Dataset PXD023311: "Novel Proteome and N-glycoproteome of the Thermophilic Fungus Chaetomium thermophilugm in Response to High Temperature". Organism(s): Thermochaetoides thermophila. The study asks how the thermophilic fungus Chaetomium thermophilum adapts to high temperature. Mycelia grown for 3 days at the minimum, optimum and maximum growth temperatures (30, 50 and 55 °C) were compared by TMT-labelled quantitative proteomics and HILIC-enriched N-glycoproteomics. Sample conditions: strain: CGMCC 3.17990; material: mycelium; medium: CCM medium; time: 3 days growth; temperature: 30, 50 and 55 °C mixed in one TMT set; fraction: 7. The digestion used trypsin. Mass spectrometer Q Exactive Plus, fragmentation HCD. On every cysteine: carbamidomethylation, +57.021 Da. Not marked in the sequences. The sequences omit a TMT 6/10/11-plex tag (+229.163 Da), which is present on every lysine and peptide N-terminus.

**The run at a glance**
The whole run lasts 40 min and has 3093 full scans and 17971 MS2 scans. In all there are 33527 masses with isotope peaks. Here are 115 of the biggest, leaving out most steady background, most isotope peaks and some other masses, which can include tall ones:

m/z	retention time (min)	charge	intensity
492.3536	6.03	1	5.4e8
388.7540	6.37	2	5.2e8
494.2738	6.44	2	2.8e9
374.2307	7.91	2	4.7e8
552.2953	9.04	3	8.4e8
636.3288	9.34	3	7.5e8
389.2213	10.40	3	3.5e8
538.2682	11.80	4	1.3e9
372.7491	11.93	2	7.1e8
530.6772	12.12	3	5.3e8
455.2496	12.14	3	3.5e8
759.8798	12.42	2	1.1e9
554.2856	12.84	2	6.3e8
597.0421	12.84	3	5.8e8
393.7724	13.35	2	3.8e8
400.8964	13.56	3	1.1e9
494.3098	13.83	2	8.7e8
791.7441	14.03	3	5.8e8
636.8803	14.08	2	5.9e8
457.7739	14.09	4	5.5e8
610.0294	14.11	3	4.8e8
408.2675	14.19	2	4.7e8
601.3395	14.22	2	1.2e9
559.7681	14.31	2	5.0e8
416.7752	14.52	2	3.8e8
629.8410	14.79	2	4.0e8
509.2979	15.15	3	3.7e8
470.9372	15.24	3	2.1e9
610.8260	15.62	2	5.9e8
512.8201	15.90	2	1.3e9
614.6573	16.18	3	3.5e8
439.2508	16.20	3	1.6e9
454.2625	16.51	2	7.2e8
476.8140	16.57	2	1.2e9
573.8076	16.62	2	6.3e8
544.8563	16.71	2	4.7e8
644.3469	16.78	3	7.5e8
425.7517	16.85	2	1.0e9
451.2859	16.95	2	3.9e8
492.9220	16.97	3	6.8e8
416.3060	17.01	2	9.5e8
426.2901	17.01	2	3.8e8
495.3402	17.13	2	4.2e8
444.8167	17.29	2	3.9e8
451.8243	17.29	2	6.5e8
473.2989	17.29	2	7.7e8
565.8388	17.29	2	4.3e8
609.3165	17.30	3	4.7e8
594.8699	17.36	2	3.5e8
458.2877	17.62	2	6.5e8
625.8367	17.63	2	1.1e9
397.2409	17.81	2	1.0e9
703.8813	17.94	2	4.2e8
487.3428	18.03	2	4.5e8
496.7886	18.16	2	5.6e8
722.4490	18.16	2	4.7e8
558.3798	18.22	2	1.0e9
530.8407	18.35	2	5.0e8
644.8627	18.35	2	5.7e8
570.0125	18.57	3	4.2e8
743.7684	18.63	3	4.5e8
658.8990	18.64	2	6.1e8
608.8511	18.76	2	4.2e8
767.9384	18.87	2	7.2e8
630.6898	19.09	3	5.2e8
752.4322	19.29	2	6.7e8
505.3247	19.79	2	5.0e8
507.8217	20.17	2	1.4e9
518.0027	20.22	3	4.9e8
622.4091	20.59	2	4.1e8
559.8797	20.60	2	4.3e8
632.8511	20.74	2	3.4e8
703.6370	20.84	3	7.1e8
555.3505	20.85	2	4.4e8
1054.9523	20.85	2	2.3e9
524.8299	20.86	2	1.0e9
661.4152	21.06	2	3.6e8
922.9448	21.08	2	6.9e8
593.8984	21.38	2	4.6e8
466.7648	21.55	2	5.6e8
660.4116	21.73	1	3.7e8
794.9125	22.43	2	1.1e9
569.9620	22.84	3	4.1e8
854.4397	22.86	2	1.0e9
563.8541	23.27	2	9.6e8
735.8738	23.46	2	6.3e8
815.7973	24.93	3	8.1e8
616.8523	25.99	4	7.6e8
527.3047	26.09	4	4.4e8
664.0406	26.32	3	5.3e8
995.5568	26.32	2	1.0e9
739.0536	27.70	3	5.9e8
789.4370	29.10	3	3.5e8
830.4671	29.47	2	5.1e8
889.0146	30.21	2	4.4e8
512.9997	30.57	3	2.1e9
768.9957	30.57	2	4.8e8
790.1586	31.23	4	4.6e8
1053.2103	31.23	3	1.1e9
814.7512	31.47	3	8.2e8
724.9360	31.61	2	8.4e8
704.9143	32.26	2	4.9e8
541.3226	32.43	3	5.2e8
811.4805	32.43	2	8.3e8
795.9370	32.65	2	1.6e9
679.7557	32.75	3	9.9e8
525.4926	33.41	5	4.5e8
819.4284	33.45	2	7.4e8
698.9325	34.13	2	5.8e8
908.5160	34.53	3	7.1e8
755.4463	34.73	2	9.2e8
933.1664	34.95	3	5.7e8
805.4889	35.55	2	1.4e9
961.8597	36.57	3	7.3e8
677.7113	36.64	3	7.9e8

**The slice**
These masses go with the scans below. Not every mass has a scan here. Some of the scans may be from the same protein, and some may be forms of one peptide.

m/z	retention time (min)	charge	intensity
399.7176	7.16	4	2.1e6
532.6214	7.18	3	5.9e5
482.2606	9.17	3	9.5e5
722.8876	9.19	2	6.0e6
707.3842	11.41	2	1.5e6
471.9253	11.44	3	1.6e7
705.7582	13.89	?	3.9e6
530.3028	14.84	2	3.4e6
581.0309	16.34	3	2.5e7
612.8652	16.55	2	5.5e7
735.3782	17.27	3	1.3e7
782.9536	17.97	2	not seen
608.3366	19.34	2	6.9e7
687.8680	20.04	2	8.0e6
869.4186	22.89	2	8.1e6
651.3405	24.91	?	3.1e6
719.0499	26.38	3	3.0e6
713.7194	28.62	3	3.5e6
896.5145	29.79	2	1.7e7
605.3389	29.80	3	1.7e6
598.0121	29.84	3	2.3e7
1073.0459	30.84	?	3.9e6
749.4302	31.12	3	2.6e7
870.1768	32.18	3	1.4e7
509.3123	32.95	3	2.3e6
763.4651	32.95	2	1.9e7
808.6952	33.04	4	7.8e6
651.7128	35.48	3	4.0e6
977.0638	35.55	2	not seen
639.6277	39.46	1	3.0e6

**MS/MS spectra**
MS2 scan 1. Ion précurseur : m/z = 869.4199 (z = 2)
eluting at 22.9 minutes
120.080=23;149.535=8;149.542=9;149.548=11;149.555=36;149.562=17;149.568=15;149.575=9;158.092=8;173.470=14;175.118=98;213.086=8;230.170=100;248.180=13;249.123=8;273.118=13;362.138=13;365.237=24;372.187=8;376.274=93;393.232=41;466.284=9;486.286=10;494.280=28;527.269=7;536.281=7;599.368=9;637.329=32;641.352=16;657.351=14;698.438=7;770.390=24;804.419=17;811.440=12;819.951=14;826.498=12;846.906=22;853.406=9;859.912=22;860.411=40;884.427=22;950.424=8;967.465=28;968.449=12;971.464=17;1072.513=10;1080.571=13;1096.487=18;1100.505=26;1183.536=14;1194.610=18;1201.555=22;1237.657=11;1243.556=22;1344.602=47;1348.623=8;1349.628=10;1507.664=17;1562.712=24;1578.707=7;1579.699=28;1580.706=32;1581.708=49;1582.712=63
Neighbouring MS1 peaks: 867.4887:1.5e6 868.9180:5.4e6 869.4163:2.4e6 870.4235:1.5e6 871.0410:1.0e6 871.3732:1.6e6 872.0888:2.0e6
Candidate peptides: {"YTFENSETFVDR isolated at M+1": "99%"}
Protein: SAP domain-containing protein (CTHT_0034470, G0S6C9, Chaetomium thermophilum)
Assignments:
- cleaved tag, 230.170
- y1, 175.118
- y11, 1344.602
- b1, 393.232
- parent-NH3++, 860.411
- y5, 637.329
- b2, 494.280
- b7, 1100.505
- a1, 365.237
- b4, 770.390
- b11, 1562.712
- imm(F), 120.080
- parent-H2O++, 859.912
- y10, 1243.556
- b5, 884.427
- b8, 1201.555
- y9, 1096.487
- b6, 971.464
- b3, 641.352
- b8-H2O, 1183.536
- y2-NH3, 273.118
- b9 isotope, 1349.628
- a7, 1072.513
- a2, 466.284
- y7, 853.406
- y8-NH3, 950.424
- y1-NH3, 158.092
- y3-NH3, 372.187
- internal-TF, 249.123
- b9, 1348.623
- y4, 536.281

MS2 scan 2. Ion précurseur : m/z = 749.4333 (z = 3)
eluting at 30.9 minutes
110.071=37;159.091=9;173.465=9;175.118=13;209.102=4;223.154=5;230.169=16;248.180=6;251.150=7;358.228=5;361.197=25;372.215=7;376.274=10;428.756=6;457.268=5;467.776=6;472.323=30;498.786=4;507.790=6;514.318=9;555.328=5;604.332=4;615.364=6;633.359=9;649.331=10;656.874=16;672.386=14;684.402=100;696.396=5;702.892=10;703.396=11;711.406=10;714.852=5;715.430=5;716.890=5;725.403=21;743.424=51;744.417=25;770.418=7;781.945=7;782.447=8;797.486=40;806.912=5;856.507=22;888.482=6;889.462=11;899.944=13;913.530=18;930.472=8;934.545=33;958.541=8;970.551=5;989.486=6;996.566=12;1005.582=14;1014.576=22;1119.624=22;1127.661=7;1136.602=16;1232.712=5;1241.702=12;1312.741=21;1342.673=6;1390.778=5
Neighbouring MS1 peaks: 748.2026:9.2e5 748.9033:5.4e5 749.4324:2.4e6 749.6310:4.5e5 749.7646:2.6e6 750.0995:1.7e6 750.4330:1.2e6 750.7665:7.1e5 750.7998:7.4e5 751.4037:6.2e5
Candidate peptides: {"QGVTGALGTLNAHLPDLLAR": "99%"}
Protein: Tryptophan synthase (CTHT_0000630, G0RYU7, Chaetomium thermophilum)
Assignments:
- y6, 684.402
- b6, 743.424
- y7, 797.486
- imm(H), 110.071
- y8, 934.545
- y4, 472.323
- y10, 1119.624
- b7, 856.507
- b9, 1014.576
- b13++, 725.403
- b12, 1312.741
- b8, 913.530
- cleaved tag, 230.169
- b5, 672.386
- y9, 1005.582
- y1, 175.118
- b11, 1241.702
- b9-H2O, 996.566
- b3, 514.318
- b14++ isotope, 782.447
- b14++, 781.945
- internal-HL, 251.150
- b10, 1127.661
- b4, 615.364
- y8++, 467.776
- a6, 715.430
- internal-HL-CO, 223.154
- y11, 1232.712
- b1, 358.228
- y13, 1390.778
- b13-NH3++, 716.890
- internal-AH, 209.102

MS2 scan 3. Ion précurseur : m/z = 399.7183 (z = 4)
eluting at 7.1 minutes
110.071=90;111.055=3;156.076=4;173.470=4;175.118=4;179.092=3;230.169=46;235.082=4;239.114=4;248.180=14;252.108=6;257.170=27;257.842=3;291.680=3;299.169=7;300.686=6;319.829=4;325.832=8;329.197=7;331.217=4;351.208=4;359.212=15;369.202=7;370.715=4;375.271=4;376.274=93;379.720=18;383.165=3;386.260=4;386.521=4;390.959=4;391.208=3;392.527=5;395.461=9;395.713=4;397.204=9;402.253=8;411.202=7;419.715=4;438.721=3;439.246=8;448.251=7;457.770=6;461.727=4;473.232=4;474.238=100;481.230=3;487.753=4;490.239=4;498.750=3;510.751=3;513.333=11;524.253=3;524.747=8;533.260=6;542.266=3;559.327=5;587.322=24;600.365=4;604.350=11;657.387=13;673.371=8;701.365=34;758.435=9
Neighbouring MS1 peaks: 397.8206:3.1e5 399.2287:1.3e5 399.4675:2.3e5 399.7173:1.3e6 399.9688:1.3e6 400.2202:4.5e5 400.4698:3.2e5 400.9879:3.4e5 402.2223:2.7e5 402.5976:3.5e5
Candidate peptides: {"EDLNHTGSHK": "99%"}
Protein: Tryptophan synthase (CTHT_0000630, G0RYU7, Chaetomium thermophilum)
Assignments:
- b2, 474.238
- y1, 376.274
- imm(H), 110.071
- cleaved tag, 230.169
- b4, 701.365
- y2++, 257.170
- b3, 587.322
- y5++, 379.720
- b1, 359.212
- y4, 657.387
- y2, 513.333
- parent-NH3++++, 395.461
- y5, 758.435
- a4, 673.371
- y6-H2O++, 439.246
- b5-NH3++, 411.202
- y6++, 448.251
- y4++, 329.197
- y6+++, 299.169
- b8-H2O++, 533.260
- internal-NH, 252.108
- y3++, 300.686
- a3, 559.327
- y3, 600.365
- y5-H2O++, 370.715
- internal-HT, 239.114
- parent-NH3++++ isotope, 395.713
- b5++, 419.715
- a1, 331.217
- b6-NH3++, 461.727
- b7-NH3++, 490.239
- y3-H2O++, 291.680
- b7++, 498.750
- b8++, 542.266
- internal-HTGS, 383.165

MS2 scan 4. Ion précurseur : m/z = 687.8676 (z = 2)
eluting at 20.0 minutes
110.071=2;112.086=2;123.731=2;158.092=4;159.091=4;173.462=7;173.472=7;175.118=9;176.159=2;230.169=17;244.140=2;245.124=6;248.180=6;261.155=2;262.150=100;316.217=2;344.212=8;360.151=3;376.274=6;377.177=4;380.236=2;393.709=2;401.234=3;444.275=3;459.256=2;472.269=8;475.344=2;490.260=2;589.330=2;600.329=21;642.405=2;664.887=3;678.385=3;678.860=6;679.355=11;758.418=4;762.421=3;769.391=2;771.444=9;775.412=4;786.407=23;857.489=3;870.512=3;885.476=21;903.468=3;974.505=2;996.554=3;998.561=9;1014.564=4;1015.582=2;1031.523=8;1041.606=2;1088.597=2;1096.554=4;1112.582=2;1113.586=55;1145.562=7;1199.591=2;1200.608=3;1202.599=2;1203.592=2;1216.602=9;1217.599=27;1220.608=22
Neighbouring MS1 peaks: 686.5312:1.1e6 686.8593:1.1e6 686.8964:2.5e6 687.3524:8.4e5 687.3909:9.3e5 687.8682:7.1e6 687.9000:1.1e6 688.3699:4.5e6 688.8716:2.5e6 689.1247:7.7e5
Candidate peptides: {"NGAQWVIDSR": "99%"}
Protein: Probable quinone oxidoreductase (CTHT_0037650, G0S805, Chaetomium thermophilum)
Assignments:
- y2, 262.150
- b8, 1113.586
- b5, 786.407
- b4, 600.329
- b6, 885.476
- cleaved tag, 230.169
- parent-NH3++, 679.355
- b7, 998.561
- y1, 175.118
- b1, 344.212
- b3, 472.269
- y9, 1031.523
- parent-H2O++, 678.860
- y2-NH3, 245.124
- b8-NH3, 1096.554
- imm(W), 159.091
- y3, 377.177
- y1-NH3, 158.092
- a5, 758.418
- y6, 775.412
- y3-NH3, 360.151
- b9, 1200.608
- y7, 903.468
- a3, 444.275
- b2, 401.234
- a1, 316.217
- y5, 589.330
- y4, 490.260
- imm(R-NH3), 112.086
- y8, 974.505
- y2-H2O, 244.140

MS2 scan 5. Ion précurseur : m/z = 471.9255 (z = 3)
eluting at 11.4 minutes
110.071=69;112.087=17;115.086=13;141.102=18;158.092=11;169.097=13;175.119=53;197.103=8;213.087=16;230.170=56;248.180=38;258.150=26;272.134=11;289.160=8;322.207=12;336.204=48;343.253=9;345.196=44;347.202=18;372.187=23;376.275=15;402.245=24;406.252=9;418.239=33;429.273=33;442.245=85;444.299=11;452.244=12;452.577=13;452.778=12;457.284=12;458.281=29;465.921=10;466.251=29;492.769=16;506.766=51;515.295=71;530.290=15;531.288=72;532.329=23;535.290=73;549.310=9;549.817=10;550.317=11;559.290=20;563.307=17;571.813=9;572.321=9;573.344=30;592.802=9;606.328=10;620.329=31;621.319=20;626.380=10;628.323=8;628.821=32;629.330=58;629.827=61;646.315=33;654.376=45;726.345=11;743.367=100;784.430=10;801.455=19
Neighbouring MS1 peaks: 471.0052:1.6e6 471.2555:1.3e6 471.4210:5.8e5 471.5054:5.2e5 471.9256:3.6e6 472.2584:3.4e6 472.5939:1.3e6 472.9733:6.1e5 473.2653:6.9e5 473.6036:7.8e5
Candidate peptides: {"DLGRPDEINR": "99%"}
Protein: SAP domain-containing protein (CTHT_0034470, G0S6C9, Chaetomium thermophilum)
Assignments:
- y6, 743.367
- b6++, 442.245
- y9++, 535.290
- y4, 531.288
- cleaved tag, 230.170
- y1, 175.119
- b7++, 506.766
- b4++, 336.204
- b4-NH3, 654.376
- b1, 345.196
- y5, 646.315
- b9++, 620.329
- b2, 458.281
- parent-NH3+++, 466.251
- y3, 402.245
- y6++, 372.187
- imm(R-NH3), 112.087
- b8++, 563.307
- internal-PD, 213.087
- y6-NH3, 726.345
- y2-NH3, 272.134
- y1-NH3, 158.092
- parent-H2O+++, 465.921
- y2, 289.160

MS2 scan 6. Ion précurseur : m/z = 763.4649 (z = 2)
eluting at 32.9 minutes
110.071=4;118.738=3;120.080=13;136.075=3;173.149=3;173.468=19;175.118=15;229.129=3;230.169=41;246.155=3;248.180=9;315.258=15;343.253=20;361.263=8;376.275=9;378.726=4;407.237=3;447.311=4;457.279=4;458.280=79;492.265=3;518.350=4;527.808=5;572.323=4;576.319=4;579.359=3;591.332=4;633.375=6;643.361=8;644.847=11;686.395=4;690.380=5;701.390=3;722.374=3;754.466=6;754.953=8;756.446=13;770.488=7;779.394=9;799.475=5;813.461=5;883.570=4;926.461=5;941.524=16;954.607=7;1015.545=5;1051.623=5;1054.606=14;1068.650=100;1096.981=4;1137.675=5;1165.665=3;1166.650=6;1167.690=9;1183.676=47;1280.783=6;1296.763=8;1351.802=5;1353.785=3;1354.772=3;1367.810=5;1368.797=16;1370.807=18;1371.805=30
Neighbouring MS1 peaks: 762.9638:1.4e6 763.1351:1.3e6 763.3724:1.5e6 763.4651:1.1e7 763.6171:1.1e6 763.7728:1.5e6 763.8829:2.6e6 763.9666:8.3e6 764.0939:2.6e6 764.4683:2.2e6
Candidate peptides: {"IN(+0.98)NALGQLLLAR": "99%"}
Protein: Tryptophan synthase (CTHT_0000630, G0RYU7, Chaetomium thermophilum)
Assignments:
- y10, 1068.650
- b2, 458.280
- y11, 1183.676
- cleaved tag, 230.169
- b1, 343.253
- b7, 941.524
- a1, 315.258
- y1, 175.118
- b8, 1054.606
- b5, 756.446
- b9, 1167.690
- parent-NH3++, 754.953
- b4, 643.361
- y9, 954.607
- y7, 770.488
- b10, 1280.783
- y11-NH3, 1166.650
- parent-H2O++, 754.466
- b6, 813.461
- b11, 1351.802
- y10-NH3, 1051.623
- y8, 883.570
- b3, 572.323
- y2, 246.155
- y2-NH3, 229.129

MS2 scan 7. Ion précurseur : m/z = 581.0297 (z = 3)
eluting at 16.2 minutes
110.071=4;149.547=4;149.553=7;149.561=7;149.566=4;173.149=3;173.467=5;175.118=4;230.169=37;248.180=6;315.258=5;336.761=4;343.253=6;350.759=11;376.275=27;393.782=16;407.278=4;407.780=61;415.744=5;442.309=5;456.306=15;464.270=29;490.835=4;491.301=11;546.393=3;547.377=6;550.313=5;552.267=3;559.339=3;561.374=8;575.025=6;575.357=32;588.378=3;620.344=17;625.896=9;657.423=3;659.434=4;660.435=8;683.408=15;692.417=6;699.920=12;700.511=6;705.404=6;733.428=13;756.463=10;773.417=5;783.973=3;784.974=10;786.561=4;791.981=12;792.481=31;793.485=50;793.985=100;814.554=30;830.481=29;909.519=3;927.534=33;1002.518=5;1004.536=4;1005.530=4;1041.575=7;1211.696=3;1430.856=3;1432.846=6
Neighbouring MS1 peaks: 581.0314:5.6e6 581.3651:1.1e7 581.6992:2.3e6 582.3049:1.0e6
Candidate peptides: {"LKNPPLEDK": "99%"}
Protein: Uncharacterized protein (CTHT_0068620, G0SH42, Chaetomium thermophilum)
Assignments:
- b3++, 407.780
- cleaved tag, 230.169
- y6, 927.534
- parent-NH3+++, 575.357
- b3, 814.554
- y5, 830.481
- y6++, 464.270
- y1, 376.275
- y3, 620.344
- b8++, 683.408
- b4++, 456.306
- y4, 733.428
- y8++, 699.920
- y2, 491.301
- b2++, 350.759
- b7++, 625.896
- b6++, 561.374
- y7, 1041.575
- b2, 700.511
- parent-H2O+++, 575.025
- b1, 343.253
- y5++, 415.744
- a1, 315.258
- a3, 786.561
- internal-PPLED, 552.267
- y6-H2O, 909.519

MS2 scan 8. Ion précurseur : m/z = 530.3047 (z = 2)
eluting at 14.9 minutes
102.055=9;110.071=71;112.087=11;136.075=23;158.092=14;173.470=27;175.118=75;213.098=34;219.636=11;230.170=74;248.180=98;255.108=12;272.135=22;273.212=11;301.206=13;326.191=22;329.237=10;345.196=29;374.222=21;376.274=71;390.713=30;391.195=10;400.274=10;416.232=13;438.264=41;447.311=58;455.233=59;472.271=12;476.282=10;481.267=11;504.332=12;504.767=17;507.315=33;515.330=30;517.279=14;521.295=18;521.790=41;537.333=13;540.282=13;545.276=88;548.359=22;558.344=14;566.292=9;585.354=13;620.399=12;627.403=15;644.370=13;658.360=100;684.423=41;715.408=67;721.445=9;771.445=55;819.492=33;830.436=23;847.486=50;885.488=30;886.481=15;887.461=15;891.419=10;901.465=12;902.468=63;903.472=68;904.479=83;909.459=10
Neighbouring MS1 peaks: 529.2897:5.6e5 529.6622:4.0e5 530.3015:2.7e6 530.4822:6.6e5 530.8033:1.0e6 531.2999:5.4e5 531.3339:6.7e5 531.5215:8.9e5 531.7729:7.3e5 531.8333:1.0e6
Candidate peptides: {"DAELLNR": "99%"}
Protein: Vacuolar protein sorting-associated protein 54 (CTHT_0028560, G0S7R6, Chaetomium thermophilum)
Assignments:
- b4, 658.360
- b3, 545.276
- y1, 175.118
- cleaved tag, 230.170
- y6, 715.408
- b5, 771.445
- parent-NH3++, 521.790
- y4, 515.330
- b6, 885.488
- b1, 345.196
- y2-NH3, 272.135
- parent-H2O++, 521.295
- a3, 517.279
- y1-NH3, 158.092
- b2, 416.232
- y5, 644.370
- imm(R-NH3), 112.087
- imm(E), 102.055

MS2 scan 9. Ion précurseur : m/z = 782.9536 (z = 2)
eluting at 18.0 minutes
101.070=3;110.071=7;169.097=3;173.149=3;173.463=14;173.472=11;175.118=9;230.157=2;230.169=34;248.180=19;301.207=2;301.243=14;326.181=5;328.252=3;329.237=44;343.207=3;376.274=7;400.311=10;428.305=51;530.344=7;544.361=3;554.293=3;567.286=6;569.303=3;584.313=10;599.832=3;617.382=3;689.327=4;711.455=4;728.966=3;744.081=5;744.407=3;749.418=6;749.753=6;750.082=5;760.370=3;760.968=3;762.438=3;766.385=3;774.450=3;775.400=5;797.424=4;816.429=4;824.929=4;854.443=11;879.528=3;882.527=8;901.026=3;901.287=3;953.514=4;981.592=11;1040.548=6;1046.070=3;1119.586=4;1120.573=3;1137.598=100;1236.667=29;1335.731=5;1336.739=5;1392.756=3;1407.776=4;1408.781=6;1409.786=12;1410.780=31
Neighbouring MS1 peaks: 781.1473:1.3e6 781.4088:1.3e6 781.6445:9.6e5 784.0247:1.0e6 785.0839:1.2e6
Candidate peptides: {"VVPSVGGGVPGSPAR": "99%"}
Protein: Kelch repeat-containing protein (CTHT_0037860, G0S878, Chaetomium thermophilum)
Assignments:
- y13, 1137.598
- b2, 428.305
- b1, 329.237
- cleaved tag, 230.169
- y14, 1236.667
- a1, 301.243
- b9, 981.592
- y10, 854.443
- y6, 584.313
- a2, 400.311
- y1, 175.118
- b8, 882.527
- y6-NH3, 567.286
- y12, 1040.548
- y3-NH3, 326.181
- y11, 953.514
- y13-H2O, 1119.586
- y9, 797.424
- b5, 711.455
- y13-NH3, 1120.573
- y3, 343.207
- internal-PA, 169.097
- y13++, 569.303

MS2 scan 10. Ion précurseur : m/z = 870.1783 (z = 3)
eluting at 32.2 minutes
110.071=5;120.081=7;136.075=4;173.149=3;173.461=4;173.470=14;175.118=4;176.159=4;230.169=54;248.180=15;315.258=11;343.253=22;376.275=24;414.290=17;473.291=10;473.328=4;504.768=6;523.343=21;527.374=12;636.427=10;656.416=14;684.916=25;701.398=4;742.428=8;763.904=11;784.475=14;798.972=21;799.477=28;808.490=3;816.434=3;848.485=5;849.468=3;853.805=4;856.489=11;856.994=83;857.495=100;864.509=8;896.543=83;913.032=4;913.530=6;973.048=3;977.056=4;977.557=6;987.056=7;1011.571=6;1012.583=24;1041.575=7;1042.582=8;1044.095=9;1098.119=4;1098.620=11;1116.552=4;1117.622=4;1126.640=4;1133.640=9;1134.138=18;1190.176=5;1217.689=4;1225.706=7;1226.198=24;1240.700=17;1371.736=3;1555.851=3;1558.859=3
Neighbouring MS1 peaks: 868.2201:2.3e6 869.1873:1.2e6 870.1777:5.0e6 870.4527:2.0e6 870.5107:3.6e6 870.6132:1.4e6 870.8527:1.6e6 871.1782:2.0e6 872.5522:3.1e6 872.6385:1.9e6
Candidate peptides: {"LALEQIDLDKDPYIFK": "99%"}
Protein: Splicing factor 3a subunit 2-like protein (CTHT_0034960, G0S6H7, Chaetomium thermophilum)
Assignments:
- b11++ isotope, 857.495
- y5, 896.543
- b11++, 856.994
- cleaved tag, 230.169
- y9++ isotope, 799.477
- y7++, 684.916
- y1, 376.275
- b7, 1012.583
- b1, 343.253
- y9++, 798.972
- y2, 523.343
- y15++ isotope, 1134.138
- b9, 1240.700
- b2, 414.290
- b4, 656.416
- b5, 784.475
- b3, 527.374
- y10++, 856.489
- a1, 315.258
- y3, 636.427
- internal-DK, 473.291
- y15++, 1133.640
- y8++, 742.428
- imm(F), 120.081
- y13++, 1041.575
- b13++, 987.056
- y12++ isotope, 977.557
- y6, 1011.571
- y11++ isotope, 913.530
- b11-NH3++, 848.485
- internal-DLDK, 701.398
- y11++, 913.032
- imm(Y), 136.075
- y12++, 977.056
- y14++, 1098.119

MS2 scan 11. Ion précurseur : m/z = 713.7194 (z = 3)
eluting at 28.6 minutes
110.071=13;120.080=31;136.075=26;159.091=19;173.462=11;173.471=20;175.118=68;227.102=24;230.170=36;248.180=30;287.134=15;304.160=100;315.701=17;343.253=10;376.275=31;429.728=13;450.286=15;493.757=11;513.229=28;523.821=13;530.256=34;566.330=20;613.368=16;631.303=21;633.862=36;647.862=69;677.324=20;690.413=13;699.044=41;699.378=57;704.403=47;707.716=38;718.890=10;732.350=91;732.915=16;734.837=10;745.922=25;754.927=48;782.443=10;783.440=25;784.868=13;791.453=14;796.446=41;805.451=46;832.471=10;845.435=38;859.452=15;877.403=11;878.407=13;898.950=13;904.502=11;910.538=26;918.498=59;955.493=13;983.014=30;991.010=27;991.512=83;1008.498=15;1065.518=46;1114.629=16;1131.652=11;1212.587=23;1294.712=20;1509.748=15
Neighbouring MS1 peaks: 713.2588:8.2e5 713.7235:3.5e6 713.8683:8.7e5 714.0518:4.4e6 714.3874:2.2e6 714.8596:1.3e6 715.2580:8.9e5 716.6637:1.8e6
Candidate peptides: {"LMRPSLFGYITTPEER": "99%"}
Protein: Probable quinone oxidoreductase (CTHT_0037650, G0S805, Chaetomium thermophilum)
Assignments:
- y2, 304.160
- y6, 732.350
- b9++, 647.862
- y1, 175.118
- b14++, 918.498
- b11++, 754.927
- b10++, 704.403
- y9, 1065.518
- b12++, 805.451
- b12-H2O++, 796.446
- parent-H2O+++, 707.716
- y7, 845.435
- cleaved tag, 230.170
- y4, 530.256
- imm(F), 120.080
- b15++, 983.014
- y4-NH3, 513.229
- imm(Y), 136.075
- b6-NH3, 910.538
- b11-H2O++, 745.922
- internal-PE, 227.102
- y10, 1212.587
- y5, 631.303
- b8++, 566.330
- b9, 1294.712
- b3++, 315.701
- b8-NH3, 1114.629
- b3-NH3, 613.368
- y13, 1509.748
- y2-NH3, 287.134
- y8, 1008.498
- y15++, 898.950
- b8, 1131.652
- b1, 343.253

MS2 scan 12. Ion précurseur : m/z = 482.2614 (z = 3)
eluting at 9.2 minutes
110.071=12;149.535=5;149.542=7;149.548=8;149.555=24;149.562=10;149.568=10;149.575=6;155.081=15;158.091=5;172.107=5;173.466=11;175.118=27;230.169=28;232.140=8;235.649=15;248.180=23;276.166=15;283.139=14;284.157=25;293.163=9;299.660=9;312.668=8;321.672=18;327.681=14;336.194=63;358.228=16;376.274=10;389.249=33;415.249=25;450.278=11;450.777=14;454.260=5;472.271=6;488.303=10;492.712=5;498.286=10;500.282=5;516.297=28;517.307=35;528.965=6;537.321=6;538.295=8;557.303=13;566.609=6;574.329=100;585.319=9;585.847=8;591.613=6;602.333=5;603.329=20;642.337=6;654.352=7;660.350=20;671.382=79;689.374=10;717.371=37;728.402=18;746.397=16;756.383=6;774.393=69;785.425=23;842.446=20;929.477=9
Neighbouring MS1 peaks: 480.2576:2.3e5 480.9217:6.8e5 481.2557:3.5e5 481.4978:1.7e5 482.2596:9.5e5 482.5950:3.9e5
Candidate peptides: {"QGTSGGGPGQLTR": "99%"}
Protein: Kelch repeat-containing protein (CTHT_0037860, G0S878, Chaetomium thermophilum)
Assignments:
- y5, 574.329
- y6, 671.382
- b7, 774.393
- y6++, 336.194
- b6, 717.371
- y4, 517.307
- y3, 389.249
- b3, 516.297
- cleaved tag, 230.169
- y1, 175.118
- b2, 415.249
- y8, 785.425
- b4, 603.329
- y9, 842.446
- b5, 660.350
- y7, 728.402
- a7, 746.397
- b1, 358.228
- internal-GP, 155.081
- y2, 276.166
- internal-PGQ, 283.139
- y6-NH3++, 327.681
- y5-NH3, 557.303
- b3-H2O, 498.286
- a3, 488.303
- a6, 689.374
- y10, 929.477
- b4-H2O, 585.319
- y6-NH3, 654.352
- b5-H2O, 642.337
- b7-H2O, 756.383
- y4-NH3, 500.282
- y1-NH3, 158.091

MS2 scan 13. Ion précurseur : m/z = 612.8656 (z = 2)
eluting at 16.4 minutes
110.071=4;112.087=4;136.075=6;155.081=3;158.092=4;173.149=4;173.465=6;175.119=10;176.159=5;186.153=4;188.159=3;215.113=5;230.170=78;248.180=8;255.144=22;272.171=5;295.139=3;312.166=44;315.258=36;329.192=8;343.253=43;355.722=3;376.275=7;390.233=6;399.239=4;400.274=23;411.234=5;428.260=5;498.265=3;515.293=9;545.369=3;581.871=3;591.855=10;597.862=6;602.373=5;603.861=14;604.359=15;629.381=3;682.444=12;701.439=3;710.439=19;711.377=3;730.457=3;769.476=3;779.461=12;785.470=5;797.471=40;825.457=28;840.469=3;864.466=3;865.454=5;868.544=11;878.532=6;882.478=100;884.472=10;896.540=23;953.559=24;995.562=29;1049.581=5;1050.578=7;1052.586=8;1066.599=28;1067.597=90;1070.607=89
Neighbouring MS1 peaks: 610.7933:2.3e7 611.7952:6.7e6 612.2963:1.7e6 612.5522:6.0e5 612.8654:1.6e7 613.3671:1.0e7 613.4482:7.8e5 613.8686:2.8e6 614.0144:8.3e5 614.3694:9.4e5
Candidate peptides: {"LGPNVSVGPR": "99%"}
Protein: Mannose-1-phosphate guanyltransferase (CTHT_0063970, G0SEJ5, Chaetomium thermophilum)
Assignments:
- y9, 882.478
- cleaved tag, 230.170
- y3-NH3, 312.166
- b1, 343.253
- b6, 797.471
- a1, 315.258
- y8, 825.457
- b8, 953.559
- b2, 400.274
- b7, 896.540
- y2-NH3, 255.144
- b5, 710.439
- parent-H2O++ isotope, 604.359
- parent-H2O++, 603.861
- b6-H2O, 779.461
- a5, 682.444
- a7, 868.544
- y1, 175.119
- y5, 515.293
- y3, 329.192
- b7-H2O, 878.532
- y4-NH3, 411.234
- y2, 272.171
- y4, 428.260
- y9-NH3, 865.454
- y1-NH3, 158.092
- imm(R-NH3), 112.087
- y7-NH3, 711.377
- a6, 769.476
- y9-H2O, 864.466
- y5-NH3, 498.265
- internal-GP, 155.081

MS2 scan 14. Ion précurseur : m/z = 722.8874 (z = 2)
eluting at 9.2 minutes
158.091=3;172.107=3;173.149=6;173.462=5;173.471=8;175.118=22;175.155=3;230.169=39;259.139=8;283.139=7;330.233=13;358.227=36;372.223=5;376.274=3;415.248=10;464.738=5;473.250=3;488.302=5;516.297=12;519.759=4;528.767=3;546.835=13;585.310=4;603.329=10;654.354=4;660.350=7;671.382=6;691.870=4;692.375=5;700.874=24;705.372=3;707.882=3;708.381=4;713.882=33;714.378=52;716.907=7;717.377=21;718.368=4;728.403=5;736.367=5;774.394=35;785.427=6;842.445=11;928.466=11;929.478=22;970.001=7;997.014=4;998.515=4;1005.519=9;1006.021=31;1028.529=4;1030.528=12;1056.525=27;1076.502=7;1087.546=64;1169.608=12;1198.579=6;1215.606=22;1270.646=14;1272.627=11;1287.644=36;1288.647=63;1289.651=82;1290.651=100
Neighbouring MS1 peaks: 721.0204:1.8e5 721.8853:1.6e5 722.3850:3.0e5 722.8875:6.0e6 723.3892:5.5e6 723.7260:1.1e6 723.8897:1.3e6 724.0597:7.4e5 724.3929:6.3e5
The same neutral mass as scan 12, in a different charge state and at about the same time. Shared peaks include scan 12's b6, b7, y1, y6, y7, y8, y9 and y10.
Candidate peptides: {"QGTSGGGPGQLTR": "99%"}
Protein: Kelch repeat-containing protein (CTHT_0037860, G0S878, Chaetomium thermophilum)
Assignments:
- y12, 1087.546
- parent-NH3++, 714.378
- cleaved tag, 230.169
- b1, 358.227
- b7, 774.394
- parent-H2O++, 713.882
- b10, 1056.525
- y1, 175.118
- y10, 929.478
- b6, 717.377
- b12, 1270.646
- a1, 330.233
- y11, 1030.528
- b3, 516.297
- b11, 1169.608
- b9, 928.466
- y9, 842.445
- b2, 415.248
- b4, 603.329
- y2-NH3, 259.139
- b5, 660.350
- internal-PGQ, 283.139
- y6, 671.382
- y8, 785.427
- y7, 728.403
- y3-NH3, 372.223
- a3, 488.302
- a10, 1028.529
- y6-NH3, 654.354
- y1-NH3, 158.091

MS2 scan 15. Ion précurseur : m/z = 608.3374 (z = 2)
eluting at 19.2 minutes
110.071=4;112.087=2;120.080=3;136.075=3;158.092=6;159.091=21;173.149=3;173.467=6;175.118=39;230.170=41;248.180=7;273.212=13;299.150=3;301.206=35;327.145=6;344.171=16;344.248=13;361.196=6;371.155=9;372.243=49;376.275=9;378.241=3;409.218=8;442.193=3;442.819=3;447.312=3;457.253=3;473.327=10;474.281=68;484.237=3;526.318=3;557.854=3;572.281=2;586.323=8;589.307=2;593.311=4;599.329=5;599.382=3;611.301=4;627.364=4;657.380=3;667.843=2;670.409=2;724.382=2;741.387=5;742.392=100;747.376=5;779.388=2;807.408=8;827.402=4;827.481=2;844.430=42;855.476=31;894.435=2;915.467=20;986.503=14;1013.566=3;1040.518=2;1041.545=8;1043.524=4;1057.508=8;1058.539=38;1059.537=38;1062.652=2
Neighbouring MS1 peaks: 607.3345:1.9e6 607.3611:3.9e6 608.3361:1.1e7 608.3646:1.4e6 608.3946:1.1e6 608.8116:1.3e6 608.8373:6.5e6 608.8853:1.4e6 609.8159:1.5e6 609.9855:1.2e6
Candidate peptides: {"AAPGTDIWR": "99%"}
Protein: Uncharacterized protein (CTHT_0035800, G0S715, Chaetomium thermophilum)
Assignments:
- b6, 742.392
- y3, 474.281
- b2, 372.243
- y7, 844.430
- cleaved tag, 230.170
- y1, 175.118
- b1, 301.206
- b7, 855.476
- imm(W), 159.091
- y8, 915.467
- y2-NH3, 344.171
- a1, 273.212
- a2, 344.248
- internal-PGTD, 371.155
- b8, 1041.545
- y1-NH3, 158.092
- y2, 361.196
- parent-H2O++, 599.329
- y6, 747.376
- b5, 627.364
- y7-NH3, 827.402
- b4, 526.318
- internal-PGTDI, 484.237
- a8, 1013.566
- y3-NH3, 457.253
- b6-H2O, 724.382
- a7, 827.481
- imm(R-NH3), 112.087
- y4-NH3, 572.281
- y4, 589.307

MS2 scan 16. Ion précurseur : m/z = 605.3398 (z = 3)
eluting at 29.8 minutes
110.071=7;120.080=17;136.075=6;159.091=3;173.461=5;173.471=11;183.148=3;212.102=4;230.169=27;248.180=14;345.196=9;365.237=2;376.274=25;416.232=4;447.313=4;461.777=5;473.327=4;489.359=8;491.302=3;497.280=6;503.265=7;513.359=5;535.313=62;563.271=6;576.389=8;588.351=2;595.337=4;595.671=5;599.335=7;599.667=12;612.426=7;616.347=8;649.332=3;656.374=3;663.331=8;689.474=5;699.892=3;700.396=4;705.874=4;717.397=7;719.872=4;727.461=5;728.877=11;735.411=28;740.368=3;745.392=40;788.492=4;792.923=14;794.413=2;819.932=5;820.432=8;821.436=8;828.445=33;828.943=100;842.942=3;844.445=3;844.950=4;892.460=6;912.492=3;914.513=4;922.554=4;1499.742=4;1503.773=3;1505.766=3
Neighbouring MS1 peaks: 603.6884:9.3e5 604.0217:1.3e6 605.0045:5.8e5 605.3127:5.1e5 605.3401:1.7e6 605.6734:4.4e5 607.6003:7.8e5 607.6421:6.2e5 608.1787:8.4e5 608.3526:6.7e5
Candidate peptides: no peptide assigned

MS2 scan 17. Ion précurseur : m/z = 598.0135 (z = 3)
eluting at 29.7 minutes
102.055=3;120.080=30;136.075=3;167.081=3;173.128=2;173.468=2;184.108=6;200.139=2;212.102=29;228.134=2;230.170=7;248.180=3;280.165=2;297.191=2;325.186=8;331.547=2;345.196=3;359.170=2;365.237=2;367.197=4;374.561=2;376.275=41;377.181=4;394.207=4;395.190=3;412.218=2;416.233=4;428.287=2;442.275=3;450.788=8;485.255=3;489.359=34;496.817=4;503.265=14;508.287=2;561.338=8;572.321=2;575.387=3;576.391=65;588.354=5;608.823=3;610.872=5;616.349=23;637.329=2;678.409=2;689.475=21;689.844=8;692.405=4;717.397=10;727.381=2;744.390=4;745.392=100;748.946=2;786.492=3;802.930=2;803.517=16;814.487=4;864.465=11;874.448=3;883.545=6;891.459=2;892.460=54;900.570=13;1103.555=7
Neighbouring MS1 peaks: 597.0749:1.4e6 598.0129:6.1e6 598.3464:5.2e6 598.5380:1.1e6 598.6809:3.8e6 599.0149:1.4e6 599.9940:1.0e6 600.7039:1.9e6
Candidate peptides: {"DASLEFPNLSIK": "99%"}
Protein: Mannose-1-phosphate guanyltransferase (CTHT_0063970, G0SEJ5, Chaetomium thermophilum)
Assignments:
- b5, 745.392
- y3, 576.391
- b6, 892.460
- y1, 376.275
- y2, 489.359
- imm(F), 120.080
- internal-PN, 212.102
- b4, 616.349
- y4, 689.475
- y5, 803.517
- b3, 503.265
- y6, 900.570
- a6, 864.465
- a5, 717.397
- y6++, 450.788
- internal-PNL, 325.186
- b8, 1103.555
- cleaved tag, 230.170
- y6-NH3, 883.545
- internal-PN-CO, 184.108
- a4, 588.354
- b2, 416.233
- y5-NH3, 786.492
- imm(E), 102.055
- b1, 345.196
- b3-H2O, 485.255
- b6-H2O, 874.448
- y6-NH3++, 442.275
- internal-FPN, 359.170
- internal-PNLS, 412.218
- internal-NL-CO, 200.139
- internal-NL, 228.134
- b5-H2O, 727.381

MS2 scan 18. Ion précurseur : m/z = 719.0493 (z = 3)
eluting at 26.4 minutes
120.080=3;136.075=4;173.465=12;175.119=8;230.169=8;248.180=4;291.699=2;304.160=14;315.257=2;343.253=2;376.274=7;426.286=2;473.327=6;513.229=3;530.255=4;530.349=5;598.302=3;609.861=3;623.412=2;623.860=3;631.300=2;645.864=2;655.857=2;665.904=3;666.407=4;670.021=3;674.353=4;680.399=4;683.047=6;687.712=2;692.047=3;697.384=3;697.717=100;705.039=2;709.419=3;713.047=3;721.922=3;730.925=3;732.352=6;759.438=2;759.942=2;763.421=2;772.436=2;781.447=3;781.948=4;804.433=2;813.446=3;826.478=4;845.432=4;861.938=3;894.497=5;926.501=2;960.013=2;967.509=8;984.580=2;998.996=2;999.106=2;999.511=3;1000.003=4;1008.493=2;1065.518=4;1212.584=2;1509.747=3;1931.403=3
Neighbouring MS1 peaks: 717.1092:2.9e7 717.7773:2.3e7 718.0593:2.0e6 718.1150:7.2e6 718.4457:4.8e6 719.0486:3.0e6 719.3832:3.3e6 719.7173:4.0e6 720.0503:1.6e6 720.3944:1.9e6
Relative to scan 11, the neutral mass is about 15.99 Da heavier. Recurring here: scan 11's y4, y5, y6, y7, y8, y9, y10 and y13. Moved by the same mass, divided by the ion's charge: that scan's b9++ to 655.857, b12++ to 813.446, b14++ to 926.501.
Candidate peptides: {"LM(+15.99)RPSLFGYITTPEER": "99%"}
Protein: Probable quinone oxidoreductase (CTHT_0037650, G0S805, Chaetomium thermophilum)
Assignments:
- parent-CH4SO+++, 697.717
- y2, 304.160
- cleaved tag, 230.169
- y1, 175.119
- y6, 732.352
- y4, 530.255
- y7, 845.432
- imm(Y), 136.075
- y9, 1065.518
- parent-H2O+++, 713.047
- b12++, 813.446
- imm(F), 120.080
- y4-NH3, 513.229
- y13, 1509.747
- y10, 1212.584
- b9++, 655.857
- y8, 1008.493
- b12-H2O++, 804.433
- b14++, 926.501
- y5, 631.300
- b2-CH4SO, 426.286
- a1, 315.257
- b1, 343.253

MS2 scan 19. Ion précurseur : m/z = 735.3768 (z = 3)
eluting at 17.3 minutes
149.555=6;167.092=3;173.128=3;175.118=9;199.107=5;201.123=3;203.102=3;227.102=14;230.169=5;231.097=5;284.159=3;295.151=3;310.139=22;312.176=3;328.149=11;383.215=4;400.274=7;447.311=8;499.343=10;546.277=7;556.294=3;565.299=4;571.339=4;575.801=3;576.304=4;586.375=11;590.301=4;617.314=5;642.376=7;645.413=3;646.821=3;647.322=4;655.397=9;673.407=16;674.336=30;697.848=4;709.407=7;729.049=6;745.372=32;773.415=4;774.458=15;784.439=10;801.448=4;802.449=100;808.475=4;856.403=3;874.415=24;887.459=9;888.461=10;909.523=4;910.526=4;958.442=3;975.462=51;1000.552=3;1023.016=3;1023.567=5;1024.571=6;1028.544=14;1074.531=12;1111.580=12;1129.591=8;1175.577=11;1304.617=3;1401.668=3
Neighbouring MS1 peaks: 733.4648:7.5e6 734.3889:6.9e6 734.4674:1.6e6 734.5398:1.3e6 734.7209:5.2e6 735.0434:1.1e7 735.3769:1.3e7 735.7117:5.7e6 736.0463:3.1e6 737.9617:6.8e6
Candidate peptides: {"GLVSSEPETVTEAGAYAHR isolated at M+1": "99%"}
Protein: COP9 signalosome complex subunit 4 (CTHT_0003680, G0RZP3, Chaetomium thermophilum)
Assignments:
- b6, 802.449
- y9, 975.462
- y7, 745.372
- y6, 674.336
- y8, 874.415
- internal-PET-H2O, 310.139
- b5, 673.407
- a6, 774.458
- b8, 1028.544
- internal-EP, 227.102
- y10, 1074.531
- b9-H2O, 1111.580
- internal-PET, 328.149
- b4, 586.375
- y11, 1175.577
- b3, 499.343
- b6-H2O, 784.439
- y1, 175.118
- b5-H2O, 655.397
- b9, 1129.591
- y4, 546.277
- b2, 400.274
- y5, 617.314
- cleaved tag, 230.169
- internal-EP-CO, 199.107
- internal-ET, 231.097
- y3, 383.215
- internal-TV-CO, 173.128
- y12, 1304.617
- y2, 312.176
- internal-TV, 201.123
- y13, 1401.668
- a8, 1000.552
- y9-NH3, 958.442
- internal-ET-CO, 203.102
- a5, 645.413
- y8-H2O, 856.403
- y2-NH3, 295.151

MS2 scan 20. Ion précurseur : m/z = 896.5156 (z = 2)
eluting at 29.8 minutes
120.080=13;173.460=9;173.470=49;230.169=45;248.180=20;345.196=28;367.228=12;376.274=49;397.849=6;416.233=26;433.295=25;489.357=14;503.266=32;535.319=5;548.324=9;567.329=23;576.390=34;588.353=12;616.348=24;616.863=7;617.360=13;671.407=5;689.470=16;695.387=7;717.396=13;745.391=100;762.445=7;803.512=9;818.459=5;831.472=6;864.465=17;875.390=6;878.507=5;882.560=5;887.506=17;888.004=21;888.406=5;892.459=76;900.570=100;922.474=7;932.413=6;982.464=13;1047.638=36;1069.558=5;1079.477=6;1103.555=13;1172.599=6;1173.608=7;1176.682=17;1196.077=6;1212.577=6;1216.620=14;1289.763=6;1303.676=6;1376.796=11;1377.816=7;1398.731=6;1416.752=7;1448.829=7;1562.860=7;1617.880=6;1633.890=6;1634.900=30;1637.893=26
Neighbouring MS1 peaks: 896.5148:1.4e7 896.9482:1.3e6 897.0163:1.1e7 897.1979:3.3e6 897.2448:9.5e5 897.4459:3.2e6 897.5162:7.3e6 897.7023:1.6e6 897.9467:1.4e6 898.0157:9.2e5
Same neutral mass as scan 17, in a different charge state and at about the same time. Shared peaks include scan 17's b6, b8, y1, y2, y3, y4, y5 and y6.
Candidate peptides: {"DASLEFPNLSIK": "99%"}
Protein: Mannose-1-phosphate guanyltransferase (CTHT_0063970, G0SEJ5, Chaetomium thermophilum)
Assignments:
- b5, 745.391
- y6, 900.570
- b6, 892.459
- y1, 376.274
- cleaved tag, 230.169
- y7, 1047.638
- y3, 576.390
- b3, 503.266
- b1, 345.196
- b2, 416.233
- b4, 616.348
- parent-NH3++, 888.004
- a6, 864.465
- parent-H2O++, 887.506
- y8, 1176.682
- y4, 689.470
- y2, 489.357
- b8, 1103.555
- a5, 717.396
- imm(F), 120.080
- a4, 588.353
- y10, 1376.796
- y5, 803.512
- b11, 1416.752
- y9, 1289.763
- b11-H2O, 1398.731
- b10, 1303.676
- y6-H2O, 882.560

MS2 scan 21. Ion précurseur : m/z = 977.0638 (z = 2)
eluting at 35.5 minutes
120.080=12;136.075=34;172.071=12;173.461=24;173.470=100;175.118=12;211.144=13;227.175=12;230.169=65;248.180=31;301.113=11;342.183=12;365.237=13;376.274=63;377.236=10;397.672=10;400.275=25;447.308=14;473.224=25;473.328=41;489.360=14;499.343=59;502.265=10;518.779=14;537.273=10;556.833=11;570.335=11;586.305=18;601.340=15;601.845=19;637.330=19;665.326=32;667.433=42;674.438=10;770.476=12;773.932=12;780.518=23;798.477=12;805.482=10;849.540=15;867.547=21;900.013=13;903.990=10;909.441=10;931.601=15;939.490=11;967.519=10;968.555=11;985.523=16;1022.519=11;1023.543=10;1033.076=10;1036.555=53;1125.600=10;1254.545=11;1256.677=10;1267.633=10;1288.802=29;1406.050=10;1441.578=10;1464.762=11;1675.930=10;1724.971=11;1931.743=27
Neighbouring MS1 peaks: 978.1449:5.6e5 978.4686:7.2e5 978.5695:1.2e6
Candidate peptides: {"FCQPFIIESLLK": "99%"}
Protein: ATPase-like protein (CTHT_0069260, G0SHA0, Chaetomium thermophilum)
Assignments:
- cleaved tag, 230.169
- y1, 376.274
- b3, 665.326
- y9, 1288.802
- a3, 637.330
- y6, 931.601
- y2, 489.360
- imm(F), 120.080
- parent-NH3++, 968.555
- b6, 1022.519
- b10, 1464.762
- b1, 377.236
- b5, 909.441
- b2, 537.273

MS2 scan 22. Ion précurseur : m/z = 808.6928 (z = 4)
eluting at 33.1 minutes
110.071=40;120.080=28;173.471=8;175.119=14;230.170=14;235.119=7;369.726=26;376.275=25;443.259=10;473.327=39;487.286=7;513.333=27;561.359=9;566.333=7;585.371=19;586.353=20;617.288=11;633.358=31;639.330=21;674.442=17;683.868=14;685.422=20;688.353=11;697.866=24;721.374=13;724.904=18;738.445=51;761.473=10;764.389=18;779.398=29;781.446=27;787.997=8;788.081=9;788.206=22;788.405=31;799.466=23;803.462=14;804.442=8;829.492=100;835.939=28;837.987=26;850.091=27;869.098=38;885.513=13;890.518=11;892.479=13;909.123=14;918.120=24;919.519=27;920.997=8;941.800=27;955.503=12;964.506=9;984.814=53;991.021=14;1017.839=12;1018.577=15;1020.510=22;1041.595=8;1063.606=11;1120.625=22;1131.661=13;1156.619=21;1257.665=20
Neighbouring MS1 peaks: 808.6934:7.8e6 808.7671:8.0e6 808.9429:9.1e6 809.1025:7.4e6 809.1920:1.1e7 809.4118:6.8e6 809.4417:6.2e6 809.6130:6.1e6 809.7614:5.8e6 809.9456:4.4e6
Candidate peptides: {"AWVVNLEDTHYIIGSAIGPHPFPTIVR": "99%"}
Protein: Tryptophan synthase (CTHT_0000630, G0RYU7, Chaetomium thermophilum)
Assignments:
- y7, 829.492
- imm(H), 110.071
- b11++, 779.398
- b12++, 835.939
- imm(F), 120.080
- y15++, 781.446
- y17++, 919.519
- y16++, 837.987
- b10++, 697.866
- b5, 799.466
- y10, 1120.625
- b8, 1156.619
- b3, 586.353
- b9, 1257.665
- b4, 685.422
- y5, 585.371
- y14++, 724.904
- b16-H2O++, 991.021
- cleaved tag, 230.170
- y1, 175.119
- b13++, 892.479
- b15-H2O++, 955.503
- y9, 1063.606
- b15++, 964.506
- b7, 1041.595
- parent-NH3++++, 804.442
- b14++, 920.997
- b2, 487.286
- internal-PH, 235.119

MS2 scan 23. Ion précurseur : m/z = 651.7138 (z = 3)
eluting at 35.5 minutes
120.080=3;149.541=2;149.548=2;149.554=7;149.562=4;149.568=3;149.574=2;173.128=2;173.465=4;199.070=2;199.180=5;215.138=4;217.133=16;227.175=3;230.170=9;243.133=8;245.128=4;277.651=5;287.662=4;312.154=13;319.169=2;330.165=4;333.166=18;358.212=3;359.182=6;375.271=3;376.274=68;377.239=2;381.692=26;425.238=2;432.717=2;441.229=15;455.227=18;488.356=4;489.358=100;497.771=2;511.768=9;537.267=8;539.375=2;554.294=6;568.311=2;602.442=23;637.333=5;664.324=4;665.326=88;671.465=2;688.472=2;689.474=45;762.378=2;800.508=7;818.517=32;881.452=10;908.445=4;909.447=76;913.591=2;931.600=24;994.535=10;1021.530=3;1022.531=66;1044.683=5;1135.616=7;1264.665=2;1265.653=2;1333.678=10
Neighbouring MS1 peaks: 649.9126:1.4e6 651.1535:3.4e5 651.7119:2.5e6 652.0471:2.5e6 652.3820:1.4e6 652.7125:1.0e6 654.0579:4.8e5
Same neutral mass as scan 21, at another charge and at about the same time. Shared peaks include that scan's b1, b2, b3, b5, b6, y1, y2 and y6.
Candidate peptides: {"FCQPFIIESLLK": "99%"}
Protein: ATPase-like protein (CTHT_0069260, G0SHA0, Chaetomium thermophilum)
Assignments:
- y2, 489.358
- b3, 665.326
- b5, 909.447
- y1, 376.274
- b6, 1022.531
- y4, 689.474
- y5, 818.517
- y6, 931.600
- y3, 602.442
- internal-PF-CO, 217.133
- internal-IES-H2O, 312.154
- a5, 881.452
- b9-H2O, 1333.678
- a6, 994.535
- cleaved tag, 230.170
- internal-IE, 243.133
- b2, 537.267
- y5-H2O, 800.508
- b7, 1135.616
- internal-II-CO, 199.180
- a3, 637.333
- y7, 1044.683
- internal-IES, 330.165
- internal-IE-CO, 215.138
- internal-PF, 245.128
- internal-II, 227.175
- internal-PFI, 358.212
- imm(F), 120.080
- b4, 762.378
- b8, 1264.665
- b1, 377.239
- y4-H2O, 671.465
- y6-H2O, 913.591

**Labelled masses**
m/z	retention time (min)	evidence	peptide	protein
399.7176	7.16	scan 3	EDLNHTGSHK	Tryptophan synthase (G0RYU7)
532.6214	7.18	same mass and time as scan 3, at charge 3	EDLNHTGSHK	Tryptophan synthase (G0RYU7)
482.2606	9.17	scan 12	QGTSGGGPGQLTR	Kelch repeat-containing protein (G0S878)
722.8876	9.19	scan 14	QGTSGGGPGQLTR	Kelch repeat-containing protein (G0S878)
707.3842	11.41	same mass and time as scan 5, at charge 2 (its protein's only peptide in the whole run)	DLGRPDEINR	SAP domain-containing protein (G0S6C9) (rests on one peptide)
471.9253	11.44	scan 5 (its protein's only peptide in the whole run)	DLGRPDEINR	SAP domain-containing protein (G0S6C9) (rests on one peptide)
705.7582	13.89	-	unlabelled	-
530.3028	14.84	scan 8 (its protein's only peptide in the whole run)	DAELLNR	Vacuolar protein sorting-associated protein 54 (G0S7R6) (rests on one peptide)
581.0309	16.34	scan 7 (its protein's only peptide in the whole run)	LKNPPLEDK	Uncharacterized protein (G0SH42) (rests on one peptide)
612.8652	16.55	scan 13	LGPNVSVGPR	Mannose-1-phosphate guanyltransferase (G0SEJ5)
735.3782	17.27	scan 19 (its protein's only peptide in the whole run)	GLVSSEPETVTEAGAYAHR isolated at M+1	COP9 signalosome complex subunit 4 (G0RZP3) (rests on one peptide)
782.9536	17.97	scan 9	VVPSVGGGVPGSPAR	Kelch repeat-containing protein (G0S878)
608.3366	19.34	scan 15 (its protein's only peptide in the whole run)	AAPGTDIWR	Uncharacterized protein (G0S715) (rests on one peptide)
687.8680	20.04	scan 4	NGAQWVIDSR	Probable quinone oxidoreductase (G0S805)
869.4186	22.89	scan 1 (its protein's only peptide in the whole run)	YTFENSETFVDR isolated at M+1	SAP domain-containing protein (G0S6C9) (rests on one peptide)
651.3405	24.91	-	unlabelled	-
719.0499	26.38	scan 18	LM(+15.99)RPSLFGYITTPEER	Probable quinone oxidoreductase (G0S805)
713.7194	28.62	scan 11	LMRPSLFGYITTPEER	Probable quinone oxidoreductase (G0S805)
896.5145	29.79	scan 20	DASLEFPNLSIK	Mannose-1-phosphate guanyltransferase (G0SEJ5)
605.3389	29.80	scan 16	unlabelled	-
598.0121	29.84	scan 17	DASLEFPNLSIK	Mannose-1-phosphate guanyltransferase (G0SEJ5)
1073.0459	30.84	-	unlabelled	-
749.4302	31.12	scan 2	QGVTGALGTLNAHLPDLLAR	Tryptophan synthase (G0RYU7)
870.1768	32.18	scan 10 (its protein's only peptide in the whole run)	LALEQIDLDKDPYIFK	Splicing factor 3a subunit 2-like protein (G0S6H7) (rests on one peptide)
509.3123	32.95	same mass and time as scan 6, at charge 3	IN(+0.98)NALGQLLLAR	Tryptophan synthase (G0RYU7)
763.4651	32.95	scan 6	IN(+0.98)NALGQLLLAR	Tryptophan synthase (G0RYU7)
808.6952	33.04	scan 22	AWVVNLEDTHYIIGSAIGPHPFPTIVR	Tryptophan synthase (G0RYU7)
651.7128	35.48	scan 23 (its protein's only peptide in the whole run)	FCQPFIIESLLK	ATPase-like protein (G0SHA0) (rests on one peptide)
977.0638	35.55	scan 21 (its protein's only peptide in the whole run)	FCQPFIIESLLK	ATPase-like protein (G0SHA0) (rests on one peptide)
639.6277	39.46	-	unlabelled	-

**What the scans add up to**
- Scans 1 and 5: 2 peptides of SAP domain-containing protein (CTHT_0034470, G0S6C9, Chaetomium thermophilum). These scans cover residues 464-485 of its 595 residues.
- Scans 2, 3, 6 and 22: 4 peptides of Tryptophan synthase (CTHT_0000630, G0RYU7, Chaetomium thermophilum). These scans cover residues 180-199, 379-400 and 477-503 of its 704 residues.
- Scans 4, 11 and 18: 2 peptides of Probable quinone oxidoreductase (CTHT_0037650, G0S805, Chaetomium thermophilum). These scans cover residues 200-209 and 276-291 of its 340 residues.
- Scans 9, 12 and 14: 2 peptides of Kelch repeat-containing protein (CTHT_0037860, G0S878, Chaetomium thermophilum). These scans cover residues 319-331 and 844-858 of its 874 residues.
- Scans 13, 17 and 20: 2 peptides of Mannose-1-phosphate guanyltransferase (CTHT_0063970, G0SEJ5, Chaetomium thermophilum). These scans cover residues 86-97 and 329-338 of its 441 residues.